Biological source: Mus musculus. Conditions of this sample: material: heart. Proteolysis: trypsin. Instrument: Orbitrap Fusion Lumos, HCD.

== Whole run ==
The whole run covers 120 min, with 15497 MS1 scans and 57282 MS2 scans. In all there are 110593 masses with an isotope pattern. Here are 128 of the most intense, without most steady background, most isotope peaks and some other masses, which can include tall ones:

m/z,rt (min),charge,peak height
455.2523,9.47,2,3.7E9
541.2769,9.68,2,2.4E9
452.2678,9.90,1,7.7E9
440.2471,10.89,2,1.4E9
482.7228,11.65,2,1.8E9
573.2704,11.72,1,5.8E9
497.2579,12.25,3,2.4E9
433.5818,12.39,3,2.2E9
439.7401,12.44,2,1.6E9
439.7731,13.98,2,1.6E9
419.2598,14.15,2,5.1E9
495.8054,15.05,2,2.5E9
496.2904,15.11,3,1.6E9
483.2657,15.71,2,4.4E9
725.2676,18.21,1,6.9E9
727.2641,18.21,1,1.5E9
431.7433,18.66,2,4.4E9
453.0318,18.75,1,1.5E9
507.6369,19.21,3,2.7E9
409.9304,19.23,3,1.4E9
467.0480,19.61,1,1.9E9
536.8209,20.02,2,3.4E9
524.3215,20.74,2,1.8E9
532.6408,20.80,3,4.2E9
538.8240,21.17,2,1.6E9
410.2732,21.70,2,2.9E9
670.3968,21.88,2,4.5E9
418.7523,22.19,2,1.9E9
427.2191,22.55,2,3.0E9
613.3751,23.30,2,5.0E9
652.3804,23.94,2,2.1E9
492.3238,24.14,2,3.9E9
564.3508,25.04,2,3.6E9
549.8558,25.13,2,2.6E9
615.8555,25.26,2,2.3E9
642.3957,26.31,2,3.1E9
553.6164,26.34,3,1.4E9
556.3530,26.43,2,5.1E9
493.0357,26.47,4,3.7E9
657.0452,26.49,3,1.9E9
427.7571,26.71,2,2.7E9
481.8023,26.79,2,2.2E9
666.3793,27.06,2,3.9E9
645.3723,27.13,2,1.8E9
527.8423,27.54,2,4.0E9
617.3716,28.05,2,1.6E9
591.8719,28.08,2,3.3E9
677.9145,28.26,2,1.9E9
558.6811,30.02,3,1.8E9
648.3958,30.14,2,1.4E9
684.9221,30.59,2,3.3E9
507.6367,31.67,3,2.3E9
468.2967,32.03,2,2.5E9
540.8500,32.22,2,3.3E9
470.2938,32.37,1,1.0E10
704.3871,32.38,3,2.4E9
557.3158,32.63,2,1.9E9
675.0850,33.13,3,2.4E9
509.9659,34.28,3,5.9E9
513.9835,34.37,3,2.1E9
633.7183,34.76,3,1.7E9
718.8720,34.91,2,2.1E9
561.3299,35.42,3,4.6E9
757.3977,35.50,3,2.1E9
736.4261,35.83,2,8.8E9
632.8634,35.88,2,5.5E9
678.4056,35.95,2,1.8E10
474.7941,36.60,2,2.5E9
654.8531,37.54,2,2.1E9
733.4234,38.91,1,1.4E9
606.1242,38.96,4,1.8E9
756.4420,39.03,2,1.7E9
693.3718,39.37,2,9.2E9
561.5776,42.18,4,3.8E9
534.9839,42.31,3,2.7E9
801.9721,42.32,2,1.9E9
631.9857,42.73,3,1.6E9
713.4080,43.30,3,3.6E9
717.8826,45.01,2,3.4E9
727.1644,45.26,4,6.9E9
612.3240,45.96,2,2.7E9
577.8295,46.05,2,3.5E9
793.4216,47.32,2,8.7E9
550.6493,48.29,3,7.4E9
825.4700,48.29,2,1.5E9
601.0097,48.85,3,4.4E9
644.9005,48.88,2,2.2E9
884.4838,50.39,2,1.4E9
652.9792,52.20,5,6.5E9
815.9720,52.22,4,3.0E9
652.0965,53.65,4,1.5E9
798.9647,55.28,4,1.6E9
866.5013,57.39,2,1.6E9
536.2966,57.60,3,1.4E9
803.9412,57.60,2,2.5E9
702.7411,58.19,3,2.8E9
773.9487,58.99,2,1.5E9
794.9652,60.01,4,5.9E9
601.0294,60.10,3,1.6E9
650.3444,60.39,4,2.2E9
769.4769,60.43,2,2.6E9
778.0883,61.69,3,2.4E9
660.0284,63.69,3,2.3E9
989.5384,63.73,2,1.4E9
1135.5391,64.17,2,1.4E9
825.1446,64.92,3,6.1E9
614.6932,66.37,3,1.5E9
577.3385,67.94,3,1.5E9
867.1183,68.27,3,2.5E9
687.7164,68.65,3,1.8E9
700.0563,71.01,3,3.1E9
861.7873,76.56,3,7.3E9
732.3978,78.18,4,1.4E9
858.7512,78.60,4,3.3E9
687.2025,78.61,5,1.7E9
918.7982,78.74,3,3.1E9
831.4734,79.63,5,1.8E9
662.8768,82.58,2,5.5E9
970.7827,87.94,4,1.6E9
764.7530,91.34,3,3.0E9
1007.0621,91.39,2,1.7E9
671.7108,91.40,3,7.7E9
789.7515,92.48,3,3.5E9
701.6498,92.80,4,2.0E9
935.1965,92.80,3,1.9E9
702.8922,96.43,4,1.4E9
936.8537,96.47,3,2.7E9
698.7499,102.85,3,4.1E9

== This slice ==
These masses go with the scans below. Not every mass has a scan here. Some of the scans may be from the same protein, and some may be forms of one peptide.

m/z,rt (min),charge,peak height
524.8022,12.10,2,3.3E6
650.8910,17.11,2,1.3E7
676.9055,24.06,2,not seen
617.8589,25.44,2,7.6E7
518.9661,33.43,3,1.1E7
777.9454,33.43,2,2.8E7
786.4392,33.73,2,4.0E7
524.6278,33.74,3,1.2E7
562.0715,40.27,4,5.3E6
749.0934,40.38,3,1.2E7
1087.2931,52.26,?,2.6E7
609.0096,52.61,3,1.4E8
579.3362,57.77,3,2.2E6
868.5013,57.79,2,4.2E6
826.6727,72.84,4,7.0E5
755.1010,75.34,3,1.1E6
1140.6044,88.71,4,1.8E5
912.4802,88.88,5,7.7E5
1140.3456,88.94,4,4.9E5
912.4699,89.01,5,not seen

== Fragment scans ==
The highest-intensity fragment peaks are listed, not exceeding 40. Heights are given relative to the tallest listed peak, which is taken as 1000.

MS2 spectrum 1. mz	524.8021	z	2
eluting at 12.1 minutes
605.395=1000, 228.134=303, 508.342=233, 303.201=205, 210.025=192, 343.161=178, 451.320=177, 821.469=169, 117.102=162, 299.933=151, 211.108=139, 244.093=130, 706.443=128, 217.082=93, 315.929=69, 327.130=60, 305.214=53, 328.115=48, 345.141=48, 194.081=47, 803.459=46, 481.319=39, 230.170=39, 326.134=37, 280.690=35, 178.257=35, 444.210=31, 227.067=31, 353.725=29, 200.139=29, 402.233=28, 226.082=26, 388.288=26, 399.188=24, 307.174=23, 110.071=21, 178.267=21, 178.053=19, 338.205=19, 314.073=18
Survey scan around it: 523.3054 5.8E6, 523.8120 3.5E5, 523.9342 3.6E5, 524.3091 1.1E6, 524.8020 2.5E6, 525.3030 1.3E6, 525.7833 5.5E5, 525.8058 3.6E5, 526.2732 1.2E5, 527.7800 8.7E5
Peak assignments:
* 451.320 = y1 +K[TMTpro]
* 508.342 = y2 +G
* 605.395 = y3 +P
* 706.443 = y4 +T
* 353.725 = y4^2
* 821.469 = y5 +D
* 228.134 = b2 +VQ
* 343.161 = b3 +D
* 444.210 = b4 +T
* 803.459 = y5-H2O
* 402.233 = y5-H2O^2
* 211.108 = b2-NH3
* 326.134 = b3-NH3
* 200.139 = a2
* 217.082 = int(DT)
* 244.093 = int(QD)
* 327.130 = int(QDT-H2O)
* 345.141 = int(QDT)
* 305.214 = tag ion
Ranking: {"VQDTPGK[TMTpro]": "confident, 98%"}
Protein: Titin (Ttn, A2ASS6)

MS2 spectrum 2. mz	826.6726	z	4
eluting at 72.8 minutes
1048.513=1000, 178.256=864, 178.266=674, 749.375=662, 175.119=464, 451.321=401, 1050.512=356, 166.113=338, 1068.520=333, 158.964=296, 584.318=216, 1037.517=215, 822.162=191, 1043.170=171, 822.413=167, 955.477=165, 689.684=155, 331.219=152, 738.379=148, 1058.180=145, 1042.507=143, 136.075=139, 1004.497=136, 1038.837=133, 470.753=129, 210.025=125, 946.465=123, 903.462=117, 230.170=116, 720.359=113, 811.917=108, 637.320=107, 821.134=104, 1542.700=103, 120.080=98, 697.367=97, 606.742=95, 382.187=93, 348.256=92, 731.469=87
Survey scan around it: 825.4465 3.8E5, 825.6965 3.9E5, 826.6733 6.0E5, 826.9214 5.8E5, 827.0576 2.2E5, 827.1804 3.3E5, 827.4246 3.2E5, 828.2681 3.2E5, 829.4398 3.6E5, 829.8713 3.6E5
Peak assignments:
* 175.119 = y1 +R
* 331.219 = y2 +R
* 166.113 = y2^2
* 470.753 = y7^2
* 584.318 = y9^2 +IN
* 749.375 = y13^2
* 955.477 = y17^2
* 637.320 = b3 +[TMTpro]-NSM
* 738.379 = b4 +T
* 697.367 = b9^2
* 903.462 = b13^2
* 1068.520 = b17^2
* 1037.517 = y8-NH3
* 946.465 = y17-H2O^2
* 720.359 = b4-H2O
* 822.162 = p-NH3^4
* 120.080 = immonium F
* 136.075 = immonium Y
* 822.413 = p-NH3^4 iso1
Ranking: {"[TMTpro]-NSMTVVWDRPTVDGGSEINGYFLERR with an M+1 precursor": "probable, 90%"}
Protein: Titin (Ttn, A2ASS6)

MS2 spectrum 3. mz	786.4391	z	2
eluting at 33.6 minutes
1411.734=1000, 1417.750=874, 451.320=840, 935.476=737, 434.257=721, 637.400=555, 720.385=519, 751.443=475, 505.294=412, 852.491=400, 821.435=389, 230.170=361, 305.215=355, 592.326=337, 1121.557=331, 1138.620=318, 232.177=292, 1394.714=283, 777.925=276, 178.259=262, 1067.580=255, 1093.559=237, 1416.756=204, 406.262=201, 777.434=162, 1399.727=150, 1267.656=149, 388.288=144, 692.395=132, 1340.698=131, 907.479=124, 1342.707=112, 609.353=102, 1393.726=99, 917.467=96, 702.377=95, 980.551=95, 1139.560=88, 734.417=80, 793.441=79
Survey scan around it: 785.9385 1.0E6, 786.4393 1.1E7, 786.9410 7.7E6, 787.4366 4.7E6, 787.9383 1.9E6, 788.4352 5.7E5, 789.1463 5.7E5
Peak assignments:
* 451.320 = y1 +K[TMTpro]
* 637.400 = y2 +W
* 751.443 = y3 +N
* 852.491 = y4 +T
* 980.551 = y5 +Q
* 1067.580 = y6 +S
* 1138.620 = y7 +A
* 434.257 = b1 +[TMTpro]-E
* 505.294 = b2 +A
* 592.326 = b3 +S
* 720.385 = b4 +Q
* 821.435 = b5 +T
* 935.476 = b6 +N
* 1121.557 = b7 +W
* 734.417 = y3-NH3
* 702.377 = b4-H2O
* 917.467 = b6-H2O
* 406.262 = a1
* 692.395 = a4
* 793.441 = a5
* 907.479 = a6
* 1093.559 = a7
* 777.434 = p-H2O^2
* 777.925 = p-NH3^2
* 305.215 = tag ion
Ranking: {"[TMTpro]-EASQTNWK[TMTpro]": "confident, 99%"}
Protein: Titin (Ttn, A2ASS6)

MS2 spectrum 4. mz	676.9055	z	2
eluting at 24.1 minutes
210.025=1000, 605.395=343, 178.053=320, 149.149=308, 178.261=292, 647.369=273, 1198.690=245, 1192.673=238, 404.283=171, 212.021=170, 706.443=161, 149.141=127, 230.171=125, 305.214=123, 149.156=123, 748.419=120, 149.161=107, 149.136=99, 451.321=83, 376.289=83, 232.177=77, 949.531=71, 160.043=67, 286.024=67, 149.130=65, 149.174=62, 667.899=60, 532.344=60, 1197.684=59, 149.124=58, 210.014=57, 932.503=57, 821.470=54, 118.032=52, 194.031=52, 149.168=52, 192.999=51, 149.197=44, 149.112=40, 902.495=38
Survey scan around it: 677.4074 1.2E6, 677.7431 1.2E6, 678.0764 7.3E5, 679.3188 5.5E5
Against scan 1, this peptide measures about 304.21 Da heavier. Shared peaks include that scan's y1, y3, y4 and y5. Moved by the same mass: scan 1's b2 to 532.344, b3 to 647.369, b4 to 748.419.
Peak assignments:
* 451.321 = y1 +K[TMTpro]
* 605.395 = y3 +PG
* 706.443 = y4 +T
* 821.470 = y5 +D
* 949.531 = y6 +Q
* 404.283 = b1 +[TMTpro]-V
* 532.344 = b2 +Q
* 647.369 = b3 +D
* 748.419 = b4 +T
* 902.495 = b6 +PG
* 932.503 = y6-NH3
* 376.289 = a1
* 667.899 = p-H2O^2
* 305.214 = tag ion
Ranking: {"[TMTpro]-VQDTPGK[TMTpro]": "confident, 99%"}
Protein: Titin (Ttn, A2ASS6)

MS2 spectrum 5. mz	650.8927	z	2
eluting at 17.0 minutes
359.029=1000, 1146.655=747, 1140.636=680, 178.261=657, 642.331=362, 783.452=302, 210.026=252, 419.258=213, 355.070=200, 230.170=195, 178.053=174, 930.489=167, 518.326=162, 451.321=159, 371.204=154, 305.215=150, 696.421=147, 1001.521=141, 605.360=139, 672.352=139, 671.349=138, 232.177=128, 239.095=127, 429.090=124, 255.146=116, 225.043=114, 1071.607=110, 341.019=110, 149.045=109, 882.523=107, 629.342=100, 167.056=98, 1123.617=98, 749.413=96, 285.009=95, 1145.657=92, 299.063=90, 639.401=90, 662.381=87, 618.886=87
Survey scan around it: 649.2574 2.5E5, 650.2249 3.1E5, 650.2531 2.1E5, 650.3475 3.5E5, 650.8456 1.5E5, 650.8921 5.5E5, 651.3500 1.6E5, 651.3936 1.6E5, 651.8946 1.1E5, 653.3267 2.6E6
Peak assignments:
* 451.321 = y1 +K[TMTpro]
* 639.401 = y3 +ST
* 696.421 = y4 +G
* 783.452 = y5 +S
* 882.523 = y6 +V
* 419.258 = b1 +[TMTpro]-N
* 518.326 = b2 +V
* 605.360 = b3 +S
* 662.381 = b4 +G
* 749.413 = b5 +S
* 305.215 = tag ion
Ranking: {"[TMTpro]-NVSGSTK[TMTpro]": "confident, 99%"}
Protein: Titin (Ttn, A2ASS6)

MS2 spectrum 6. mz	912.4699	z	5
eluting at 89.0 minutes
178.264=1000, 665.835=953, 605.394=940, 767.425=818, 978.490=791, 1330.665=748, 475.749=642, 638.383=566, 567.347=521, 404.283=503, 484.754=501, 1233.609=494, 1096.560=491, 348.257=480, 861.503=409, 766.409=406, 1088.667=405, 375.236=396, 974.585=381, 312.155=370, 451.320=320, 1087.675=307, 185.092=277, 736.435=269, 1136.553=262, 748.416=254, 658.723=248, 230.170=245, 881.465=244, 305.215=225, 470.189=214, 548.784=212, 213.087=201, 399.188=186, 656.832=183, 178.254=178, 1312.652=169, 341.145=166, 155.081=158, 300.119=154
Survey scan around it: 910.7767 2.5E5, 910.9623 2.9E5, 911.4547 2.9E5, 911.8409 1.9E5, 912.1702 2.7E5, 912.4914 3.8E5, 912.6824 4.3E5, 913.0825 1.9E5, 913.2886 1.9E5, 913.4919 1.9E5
Peak assignments:
* 375.236 = y3 +VTR
* 766.409 = y6 +YID
* 978.490 = y8 +PD
* 1136.553 = y10 +GT
* 1233.609 = y11 +P
* 1330.665 = y12 +P
* 665.835 = y12^2
* 404.283 = b1 +[TMTpro]-V
* 567.347 = b2 +Y
* 638.383 = b3 +A
* 767.425 = b4 +E
* 881.465 = b5 +N
* 1096.560 = b8 +SAG
* 1312.652 = y12-H2O
* 656.832 = y12-H2O^2
* 155.081 = int(PG)
* 185.092 = int(SP)
* 213.087 = int(DP)
* 300.119 = int(PSD)
* 312.155 = int(PVD)
* 399.188 = int(SPVD)
* 305.215 = tag ion
Ranking: {"[TMTpro]-VYAENSAGLSSPSDPSK[TMTpro]FTLAVSPVDPPGTPDYIDVTR": "probable, 90%"}
Protein: Titin (Ttn, A2ASS6)
Likely interfering peptide: [TMTpro]-SGLGELILPENEPGSSIMPGK[TMTpro] [z=3] - y1 451.320, y3 605.394, y4 736.435, b5 748.416, b6 861.503, b7 974.585, b8 1087.675

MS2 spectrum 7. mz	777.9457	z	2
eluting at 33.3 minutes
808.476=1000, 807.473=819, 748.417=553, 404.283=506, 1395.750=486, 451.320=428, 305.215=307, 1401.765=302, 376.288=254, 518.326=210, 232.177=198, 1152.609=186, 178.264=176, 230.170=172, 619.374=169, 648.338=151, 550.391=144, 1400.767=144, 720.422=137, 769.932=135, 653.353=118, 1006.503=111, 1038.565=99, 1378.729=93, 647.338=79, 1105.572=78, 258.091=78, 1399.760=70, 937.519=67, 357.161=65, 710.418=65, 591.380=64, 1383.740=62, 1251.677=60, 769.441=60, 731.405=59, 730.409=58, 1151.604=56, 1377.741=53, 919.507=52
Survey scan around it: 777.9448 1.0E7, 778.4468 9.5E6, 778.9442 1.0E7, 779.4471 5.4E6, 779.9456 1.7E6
Peak assignments:
* 451.320 = y1 +K[TMTpro]
* 550.391 = y2 +V
* 710.418 = y3 +C[Carbamidomethyl]
* 807.473 = y4 +P
* 1151.604 = y7 +NTE
* 404.283 = b1 +[TMTpro]-V
* 518.326 = b2 +N
* 619.374 = b3 +T
* 748.417 = b4 +E
* 730.409 = b4-H2O
* 376.288 = a1
* 591.380 = a3
* 720.422 = a4
* 258.091 = int(PC[Carbamidomethyl])
* 357.161 = int(PC[Carbamidomethyl]V)
* 305.215 = tag ion
Ranking: {"[TMTpro]-VNTEPC[Carbamidomethyl]VK[TMTpro]": "confident, 99%"}
Protein: Titin (Ttn, A2ASS6)

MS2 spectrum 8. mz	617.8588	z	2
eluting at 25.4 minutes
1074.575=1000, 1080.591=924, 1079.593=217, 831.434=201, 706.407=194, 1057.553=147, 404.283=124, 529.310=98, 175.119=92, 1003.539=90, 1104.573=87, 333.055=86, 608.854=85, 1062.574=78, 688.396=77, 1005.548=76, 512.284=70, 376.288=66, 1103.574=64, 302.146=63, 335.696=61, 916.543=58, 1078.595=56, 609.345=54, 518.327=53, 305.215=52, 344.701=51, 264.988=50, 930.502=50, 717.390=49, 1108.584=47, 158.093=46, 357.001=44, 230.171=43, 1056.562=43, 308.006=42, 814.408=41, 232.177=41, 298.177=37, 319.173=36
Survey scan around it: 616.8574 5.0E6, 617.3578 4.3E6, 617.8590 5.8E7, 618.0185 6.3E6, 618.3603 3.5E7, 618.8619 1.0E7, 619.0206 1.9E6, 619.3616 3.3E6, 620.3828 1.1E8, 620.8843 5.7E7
Peak assignments:
* 175.119 = y1 +R
* 319.173 = y3 +SG
* 529.310 = y5 +PI
* 717.390 = y7 +TS
* 831.434 = y8 +N
* 404.283 = b1 +[TMTpro]-V
* 518.327 = b2 +N
* 706.407 = b4 +TS
* 916.543 = b6 +PI
* 158.093 = y1-NH3
* 302.146 = y3-NH3
* 512.284 = y5-NH3
* 814.408 = y8-NH3
* 688.396 = b4-H2O
* 376.288 = a1
* 608.854 = p-H2O^2
* 609.345 = p-NH3^2
* 298.177 = int(SPI)
* 305.215 = tag ion
Ranking: {"[TMTpro]-VNTSPISGR": "confident, 99%"}
Protein: Titin (Ttn, A2ASS6)

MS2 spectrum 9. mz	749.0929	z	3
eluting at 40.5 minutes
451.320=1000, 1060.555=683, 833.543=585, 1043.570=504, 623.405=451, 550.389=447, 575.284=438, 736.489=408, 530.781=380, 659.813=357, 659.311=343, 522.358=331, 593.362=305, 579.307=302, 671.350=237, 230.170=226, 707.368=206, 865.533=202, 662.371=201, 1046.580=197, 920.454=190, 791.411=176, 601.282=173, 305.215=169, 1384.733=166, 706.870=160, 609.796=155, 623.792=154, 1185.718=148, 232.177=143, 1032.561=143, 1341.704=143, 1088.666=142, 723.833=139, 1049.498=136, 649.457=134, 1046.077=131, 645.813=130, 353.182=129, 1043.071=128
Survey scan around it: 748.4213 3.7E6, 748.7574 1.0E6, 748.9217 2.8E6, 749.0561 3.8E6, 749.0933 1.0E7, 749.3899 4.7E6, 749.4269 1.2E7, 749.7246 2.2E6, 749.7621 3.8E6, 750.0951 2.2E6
Peak assignments:
* 451.320 = y1 +K[TMTpro]
* 550.389 = y2 +V
* 649.457 = y3 +V
* 736.489 = y4 +S
* 833.543 = y5 +P
* 1088.666 = y8 +PSA
* 1185.718 = y9 +P
* 593.362 = y9^2
* 1060.555 = b6
* 530.781 = b6^2
* 579.307 = b7^2 +P
* 1341.704 = b9 +PS
* 671.350 = b9^2
* 706.870 = b10^2 +A
* 1032.561 = a6
* 353.182 = int(PPSA)
* 305.215 = tag ion
* 707.368 = b10^2 iso1
Ranking: {"[TMTpro]-C[Carbamidomethyl]REPVNPPSAPSVVK[TMTpro]": "confident, 99%"}
Protein: Titin (Ttn, A2ASS6)

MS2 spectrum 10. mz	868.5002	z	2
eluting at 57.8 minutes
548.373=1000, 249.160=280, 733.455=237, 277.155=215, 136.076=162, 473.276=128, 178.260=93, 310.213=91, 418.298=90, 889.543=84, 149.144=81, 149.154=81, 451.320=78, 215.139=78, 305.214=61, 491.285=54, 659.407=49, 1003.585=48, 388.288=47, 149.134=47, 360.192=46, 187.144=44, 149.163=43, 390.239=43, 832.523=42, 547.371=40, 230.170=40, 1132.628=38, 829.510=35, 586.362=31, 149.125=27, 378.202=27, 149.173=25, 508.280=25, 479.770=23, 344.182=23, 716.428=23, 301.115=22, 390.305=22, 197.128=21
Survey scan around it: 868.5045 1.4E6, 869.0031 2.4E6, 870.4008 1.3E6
Peak assignments:
* 451.320 = y1 +K[TMTpro]
* 548.373 = y2 +P
* 733.455 = y4 +GQ
* 832.523 = y5 +V
* 889.543 = y6 +G
* 1003.585 = y7 +N
* 1132.628 = y8 +E
* 277.155 = b2 +YI
* 390.239 = b3 +L
* 491.285 = b4 +T
* 659.407 = y3-NH3
* 716.428 = y4-NH3
* 473.276 = b4-H2O
* 586.362 = b5-H2O
* 249.160 = a2
* 187.144 = int(LT-CO)
* 197.128 = int(LT-H2O)
* 215.139 = int(LT)
* 301.115 = int(ENG)
* 344.182 = int(TIE)
* 136.076 = immonium Y
* 305.214 = tag ion
Ranking: {"YILTIENGVGQPK[TMTpro]": "confident, 99%"}
Protein: Titin (Ttn, A2ASS6)

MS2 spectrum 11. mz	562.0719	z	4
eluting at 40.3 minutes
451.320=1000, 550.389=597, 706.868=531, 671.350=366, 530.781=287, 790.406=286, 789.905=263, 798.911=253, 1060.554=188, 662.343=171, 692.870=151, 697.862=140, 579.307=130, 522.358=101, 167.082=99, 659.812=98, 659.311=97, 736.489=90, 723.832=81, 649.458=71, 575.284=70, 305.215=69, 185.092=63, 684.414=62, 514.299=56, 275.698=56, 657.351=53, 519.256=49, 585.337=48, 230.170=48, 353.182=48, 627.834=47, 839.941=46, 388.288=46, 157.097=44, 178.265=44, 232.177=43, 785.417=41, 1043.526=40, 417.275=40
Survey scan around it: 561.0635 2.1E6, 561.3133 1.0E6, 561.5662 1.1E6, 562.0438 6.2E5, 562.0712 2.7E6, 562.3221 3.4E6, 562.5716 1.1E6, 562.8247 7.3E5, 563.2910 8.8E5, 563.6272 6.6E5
The same neutral mass as scan 9, at another charge and at about the same time. The peaks in common include that scan's b6^2, b7^2, b9^2, b10^2, y1, y2, y3 and y4.
Peak assignments:
* 451.320 = y1 +K[TMTpro]
* 550.389 = y2 +V
* 275.698 = y2^2
* 649.458 = y3 +V
* 736.489 = y4 +S
* 417.275 = y5^2 +P
* 1060.554 = b6
* 530.781 = b6^2
* 579.307 = b7^2 +P
* 627.834 = b8^2 +P
* 671.350 = b9^2 +S
* 706.868 = b10^2 +A
* 798.911 = b12^2 +PS
* 1043.526 = b6-NH3
* 662.343 = b9-H2O^2
* 697.862 = b10-H2O^2
* 789.905 = b12-H2O^2
* 157.097 = int(PS-CO)
* 167.082 = int(PS-H2O)
* 185.092 = int(PS)
* 353.182 = int(PPSA)
* 305.215 = tag ion
* 790.406 = b12-H2O^2 iso1
Ranking: {"[TMTpro]-C[Carbamidomethyl]REPVNPPSAPSVVK[TMTpro]": "confident, 99%"}
Protein: Titin (Ttn, A2ASS6)

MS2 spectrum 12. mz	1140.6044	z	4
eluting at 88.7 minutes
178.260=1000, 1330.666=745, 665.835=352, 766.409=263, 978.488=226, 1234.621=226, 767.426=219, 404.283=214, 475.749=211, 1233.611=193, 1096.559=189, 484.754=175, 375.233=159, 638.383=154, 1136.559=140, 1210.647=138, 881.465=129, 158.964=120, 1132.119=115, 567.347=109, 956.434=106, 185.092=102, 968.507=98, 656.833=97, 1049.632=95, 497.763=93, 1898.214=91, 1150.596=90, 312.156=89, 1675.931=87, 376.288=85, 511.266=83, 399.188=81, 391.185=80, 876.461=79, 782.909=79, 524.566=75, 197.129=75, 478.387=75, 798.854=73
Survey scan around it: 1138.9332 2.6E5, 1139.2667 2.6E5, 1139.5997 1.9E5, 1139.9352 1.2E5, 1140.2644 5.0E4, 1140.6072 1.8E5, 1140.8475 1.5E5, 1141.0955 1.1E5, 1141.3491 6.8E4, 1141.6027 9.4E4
Peak assignments:
* 375.233 = y3 +VTR
* 766.409 = y6 +YID
* 978.488 = y8 +PD
* 1136.559 = y10 +GT
* 1233.611 = y11 +P
* 1330.666 = y12 +P
* 665.835 = y12^2
* 404.283 = b1 +[TMTpro]-V
* 567.347 = b2 +Y
* 638.383 = b3 +A
* 767.426 = b4 +E
* 881.465 = b5 +N
* 968.507 = b6 +S
* 1096.559 = b8 +AG
* 656.833 = y12-H2O^2
* 376.288 = a1
* 185.092 = int(SP)
* 197.129 = int(PV)
* 312.156 = int(PVD)
* 399.188 = int(SPVD)
* 1234.621 = y11 iso1
Ranking: {"[TMTpro]-VYAENSAGLSSPSDPSK[TMTpro]FTLAVSPVDPPGTPDYIDVTR with an M+1 precursor": "probable, 90%"}
Protein: Titin (Ttn, A2ASS6)

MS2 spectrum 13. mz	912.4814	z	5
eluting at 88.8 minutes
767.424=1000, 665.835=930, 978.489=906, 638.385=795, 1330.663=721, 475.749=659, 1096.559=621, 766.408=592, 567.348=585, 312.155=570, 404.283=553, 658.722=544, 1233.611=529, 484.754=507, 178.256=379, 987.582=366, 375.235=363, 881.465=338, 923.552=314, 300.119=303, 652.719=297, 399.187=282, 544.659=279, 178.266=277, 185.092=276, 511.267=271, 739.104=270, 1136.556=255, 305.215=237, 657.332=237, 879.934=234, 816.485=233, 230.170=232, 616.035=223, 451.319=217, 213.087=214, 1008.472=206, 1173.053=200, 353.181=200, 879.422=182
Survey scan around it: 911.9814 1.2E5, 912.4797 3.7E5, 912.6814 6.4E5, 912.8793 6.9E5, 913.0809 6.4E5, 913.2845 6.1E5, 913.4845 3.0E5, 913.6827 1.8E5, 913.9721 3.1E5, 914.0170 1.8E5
Same precursor as scan 6 and at about the same time. Shared peaks include that scan's b8, y3, y6, y8, y10, y11, y12 and y12^2.
Peak assignments:
* 375.235 = y3 +VTR
* 766.408 = y6 +YID
* 978.489 = y8 +PD
* 1136.556 = y10 +GT
* 1233.611 = y11 +P
* 1330.663 = y12 +P
* 665.835 = y12^2
* 404.283 = b1 +[TMTpro]-V
* 567.348 = b2 +Y
* 638.385 = b3 +A
* 767.424 = b4 +E
* 881.465 = b5 +N
* 1096.559 = b8 +SAG
* 185.092 = int(SP)
* 213.087 = int(DP)
* 300.119 = int(PSD)
* 312.155 = int(PVD)
* 353.181 = int(PPGT)
* 399.187 = int(SPVD)
* 305.215 = tag ion
Ranking: {"[TMTpro]-VYAENSAGLSSPSDPSK[TMTpro]FTLAVSPVDPPGTPDYIDVTR": "probable, 90%"}
Protein: Titin (Ttn, A2ASS6)

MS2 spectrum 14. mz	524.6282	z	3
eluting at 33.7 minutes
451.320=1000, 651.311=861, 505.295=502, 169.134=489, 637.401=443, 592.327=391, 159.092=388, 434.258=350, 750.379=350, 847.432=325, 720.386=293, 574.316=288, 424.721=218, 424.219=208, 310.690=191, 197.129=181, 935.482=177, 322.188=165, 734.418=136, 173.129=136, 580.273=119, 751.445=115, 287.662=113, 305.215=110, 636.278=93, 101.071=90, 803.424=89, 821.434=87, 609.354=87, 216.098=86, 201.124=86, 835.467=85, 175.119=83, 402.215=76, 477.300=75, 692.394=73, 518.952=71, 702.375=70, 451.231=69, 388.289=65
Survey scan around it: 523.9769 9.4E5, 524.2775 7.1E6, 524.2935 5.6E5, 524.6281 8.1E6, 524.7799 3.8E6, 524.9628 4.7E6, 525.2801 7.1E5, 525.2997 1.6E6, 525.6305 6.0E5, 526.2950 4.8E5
The same neutral mass as scan 3, at another charge and at about the same time. The peaks in common include scan 3's b2, b3, b4, b5, b6, y1, y2 and y3.
Peak assignments:
* 451.320 = y1 +K[TMTpro]
* 637.401 = y2 +W
* 751.445 = y3 +N
* 434.258 = b1 +[TMTpro]-E
* 505.295 = b2 +A
* 592.327 = b3 +S
* 720.386 = b4 +Q
* 821.434 = b5 +T
* 935.482 = b6 +N
* 310.690 = y2-NH3^2
* 734.418 = y3-NH3
* 835.467 = y4-NH3
* 574.316 = b3-H2O
* 702.375 = b4-H2O
* 803.424 = b5-H2O
* 477.300 = a2
* 692.394 = a4
* 518.952 = p-NH3^3
* 216.098 = int(SQ)
* 101.071 = immonium Q
* 159.092 = immonium W
* 305.215 = tag ion
Ranking: {"[TMTpro]-EASQTNWK[TMTpro]": "confident, 99%"}
Protein: Titin (Ttn, A2ASS6)

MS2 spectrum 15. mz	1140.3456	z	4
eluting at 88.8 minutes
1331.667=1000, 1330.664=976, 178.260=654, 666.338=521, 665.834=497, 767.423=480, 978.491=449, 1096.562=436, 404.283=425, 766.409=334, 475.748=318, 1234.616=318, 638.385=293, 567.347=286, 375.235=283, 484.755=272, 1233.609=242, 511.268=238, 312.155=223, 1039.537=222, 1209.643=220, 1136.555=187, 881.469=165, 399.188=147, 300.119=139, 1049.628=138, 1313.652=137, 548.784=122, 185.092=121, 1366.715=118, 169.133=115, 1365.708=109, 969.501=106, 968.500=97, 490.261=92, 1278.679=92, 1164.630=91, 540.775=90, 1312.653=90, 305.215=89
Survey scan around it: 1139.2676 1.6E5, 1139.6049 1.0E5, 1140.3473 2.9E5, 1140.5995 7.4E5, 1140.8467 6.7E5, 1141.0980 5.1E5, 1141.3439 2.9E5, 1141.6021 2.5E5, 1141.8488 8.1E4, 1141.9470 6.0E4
The same neutral mass as scan 13, at another charge and at about the same time. Shared peaks include that scan's b8, y3, y6, y8, y10, y11, y12 and y12^2.
Peak assignments:
* 375.235 = y3 +VTR
* 490.261 = y4 +D
* 766.409 = y6 +YI
* 978.491 = y8 +PD
* 1136.555 = y10 +GT
* 1233.609 = y11 +P
* 1330.664 = y12 +P
* 665.834 = y12^2
* 404.283 = b1 +[TMTpro]-V
* 567.347 = b2 +Y
* 638.385 = b3 +A
* 767.423 = b4 +E
* 881.469 = b5 +N
* 968.500 = b6 +S
* 1039.537 = b7 +A
* 1096.562 = b8 +G
* 1209.643 = b9 +L
* 1312.653 = y12-H2O
* 1365.708 = b11-H2O
* 185.092 = int(SP)
* 300.119 = int(PSD)
* 312.155 = int(PVD)
* 399.188 = int(SPVD)
* 305.215 = tag ion
* 666.338 = y12^2 iso1
* 969.501 = b6 iso1
* 1234.616 = y11 iso1
* 1313.652 = y12-H2O iso1
* 1331.667 = y12 iso1
* 1366.715 = b11-H2O iso1
Ranking: {"[TMTpro]-VYAENSAGLSSPSDPSK[TMTpro]FTLAVSPVDPPGTPDYIDVTR": "probable, 90%"}
Protein: Titin (Ttn, A2ASS6)

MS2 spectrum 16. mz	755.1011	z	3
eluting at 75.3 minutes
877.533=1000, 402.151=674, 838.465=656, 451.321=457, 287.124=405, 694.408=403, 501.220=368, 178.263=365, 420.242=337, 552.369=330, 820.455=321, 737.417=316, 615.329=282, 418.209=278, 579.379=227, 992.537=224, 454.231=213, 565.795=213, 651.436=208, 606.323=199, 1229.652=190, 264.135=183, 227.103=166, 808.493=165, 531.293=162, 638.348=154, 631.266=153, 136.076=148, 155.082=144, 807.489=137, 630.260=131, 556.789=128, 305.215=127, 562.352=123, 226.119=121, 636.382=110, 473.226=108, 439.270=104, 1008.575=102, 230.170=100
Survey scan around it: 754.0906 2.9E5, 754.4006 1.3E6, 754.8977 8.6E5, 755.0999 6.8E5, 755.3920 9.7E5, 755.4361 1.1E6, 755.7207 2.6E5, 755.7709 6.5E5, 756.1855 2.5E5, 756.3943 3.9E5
Peak assignments:
* 451.321 = y1 +K[TMTpro]
* 552.369 = y2 +T
* 651.436 = y3 +V
* 877.533 = y5 +PE
* 439.270 = y5^2
* 636.382 = y9^2
* 420.242 = b1 +[TMTpro]-N[Deamidated]
* 638.348 = b3 +AF
* 737.417 = b4 +V
* 838.465 = b5 +T
* 992.537 = b7 +PG
* 820.455 = b5-H2O
* 155.082 = int(PG)
* 227.103 = int(PE)
* 305.215 = tag ion
Ranking: {"[TMTpro]-N[Deamidated]AFVTPGPPSIPEVTK[TMTpro]": "confident, 99%"}
Protein: Titin (Ttn, A2ASS6)

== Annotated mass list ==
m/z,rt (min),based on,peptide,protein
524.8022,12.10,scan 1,VQDTPGK[TMTpro],Ttn
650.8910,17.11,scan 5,[TMTpro]-NVSGSTK[TMTpro],Ttn
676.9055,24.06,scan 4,[TMTpro]-VQDTPGK[TMTpro],Ttn
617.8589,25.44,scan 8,[TMTpro]-VNTSPISGR,Ttn
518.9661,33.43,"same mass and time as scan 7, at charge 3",[TMTpro]-VNTEPC[Carbamidomethyl]VK[TMTpro],Ttn
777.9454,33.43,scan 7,[TMTpro]-VNTEPC[Carbamidomethyl]VK[TMTpro],Ttn
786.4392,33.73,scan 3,[TMTpro]-EASQTNWK[TMTpro],Ttn
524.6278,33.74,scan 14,[TMTpro]-EASQTNWK[TMTpro],Ttn
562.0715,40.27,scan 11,[TMTpro]-C[Carbamidomethyl]REPVNPPSAPSVVK[TMTpro],Ttn
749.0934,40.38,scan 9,[TMTpro]-C[Carbamidomethyl]REPVNPPSAPSVVK[TMTpro],Ttn
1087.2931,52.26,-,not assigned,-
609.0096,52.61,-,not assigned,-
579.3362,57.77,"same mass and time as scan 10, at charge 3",YILTIENGVGQPK[TMTpro],Ttn
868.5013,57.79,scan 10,YILTIENGVGQPK[TMTpro],Ttn
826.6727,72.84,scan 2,[TMTpro]-NSMTVVWDRPTVDGGSEINGYFLERR with an M+1 precursor,Ttn
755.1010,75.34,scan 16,[TMTpro]-N[Deamidated]AFVTPGPPSIPEVTK[TMTpro],Ttn
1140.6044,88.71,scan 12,[TMTpro]-VYAENSAGLSSPSDPSK[TMTpro]FTLAVSPVDPPGTPDYIDVTR with an M+1 precursor,Ttn
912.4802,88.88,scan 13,[TMTpro]-VYAENSAGLSSPSDPSK[TMTpro]FTLAVSPVDPPGTPDYIDVTR,Ttn
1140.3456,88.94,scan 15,[TMTpro]-VYAENSAGLSSPSDPSK[TMTpro]FTLAVSPVDPPGTPDYIDVTR,Ttn
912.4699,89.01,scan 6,[TMTpro]-VYAENSAGLSSPSDPSK[TMTpro]FTLAVSPVDPPGTPDYIDVTR,Ttn

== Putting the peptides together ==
- Scans 1, 2, 3, 4, 5, 6, 7, 8, 9, 10, 11, 12, 13, 14, 15 and 16: 10 peptides of Titin (Ttn, A2ASS6). These scans cover residues 28850-28865, 28869-28894, 29131-29143, 29487-29494, 29595-29603, 29620-29657, 29824-29830, 29837-29843, 30036-30050 and 30092-30099 of its 35213 residues.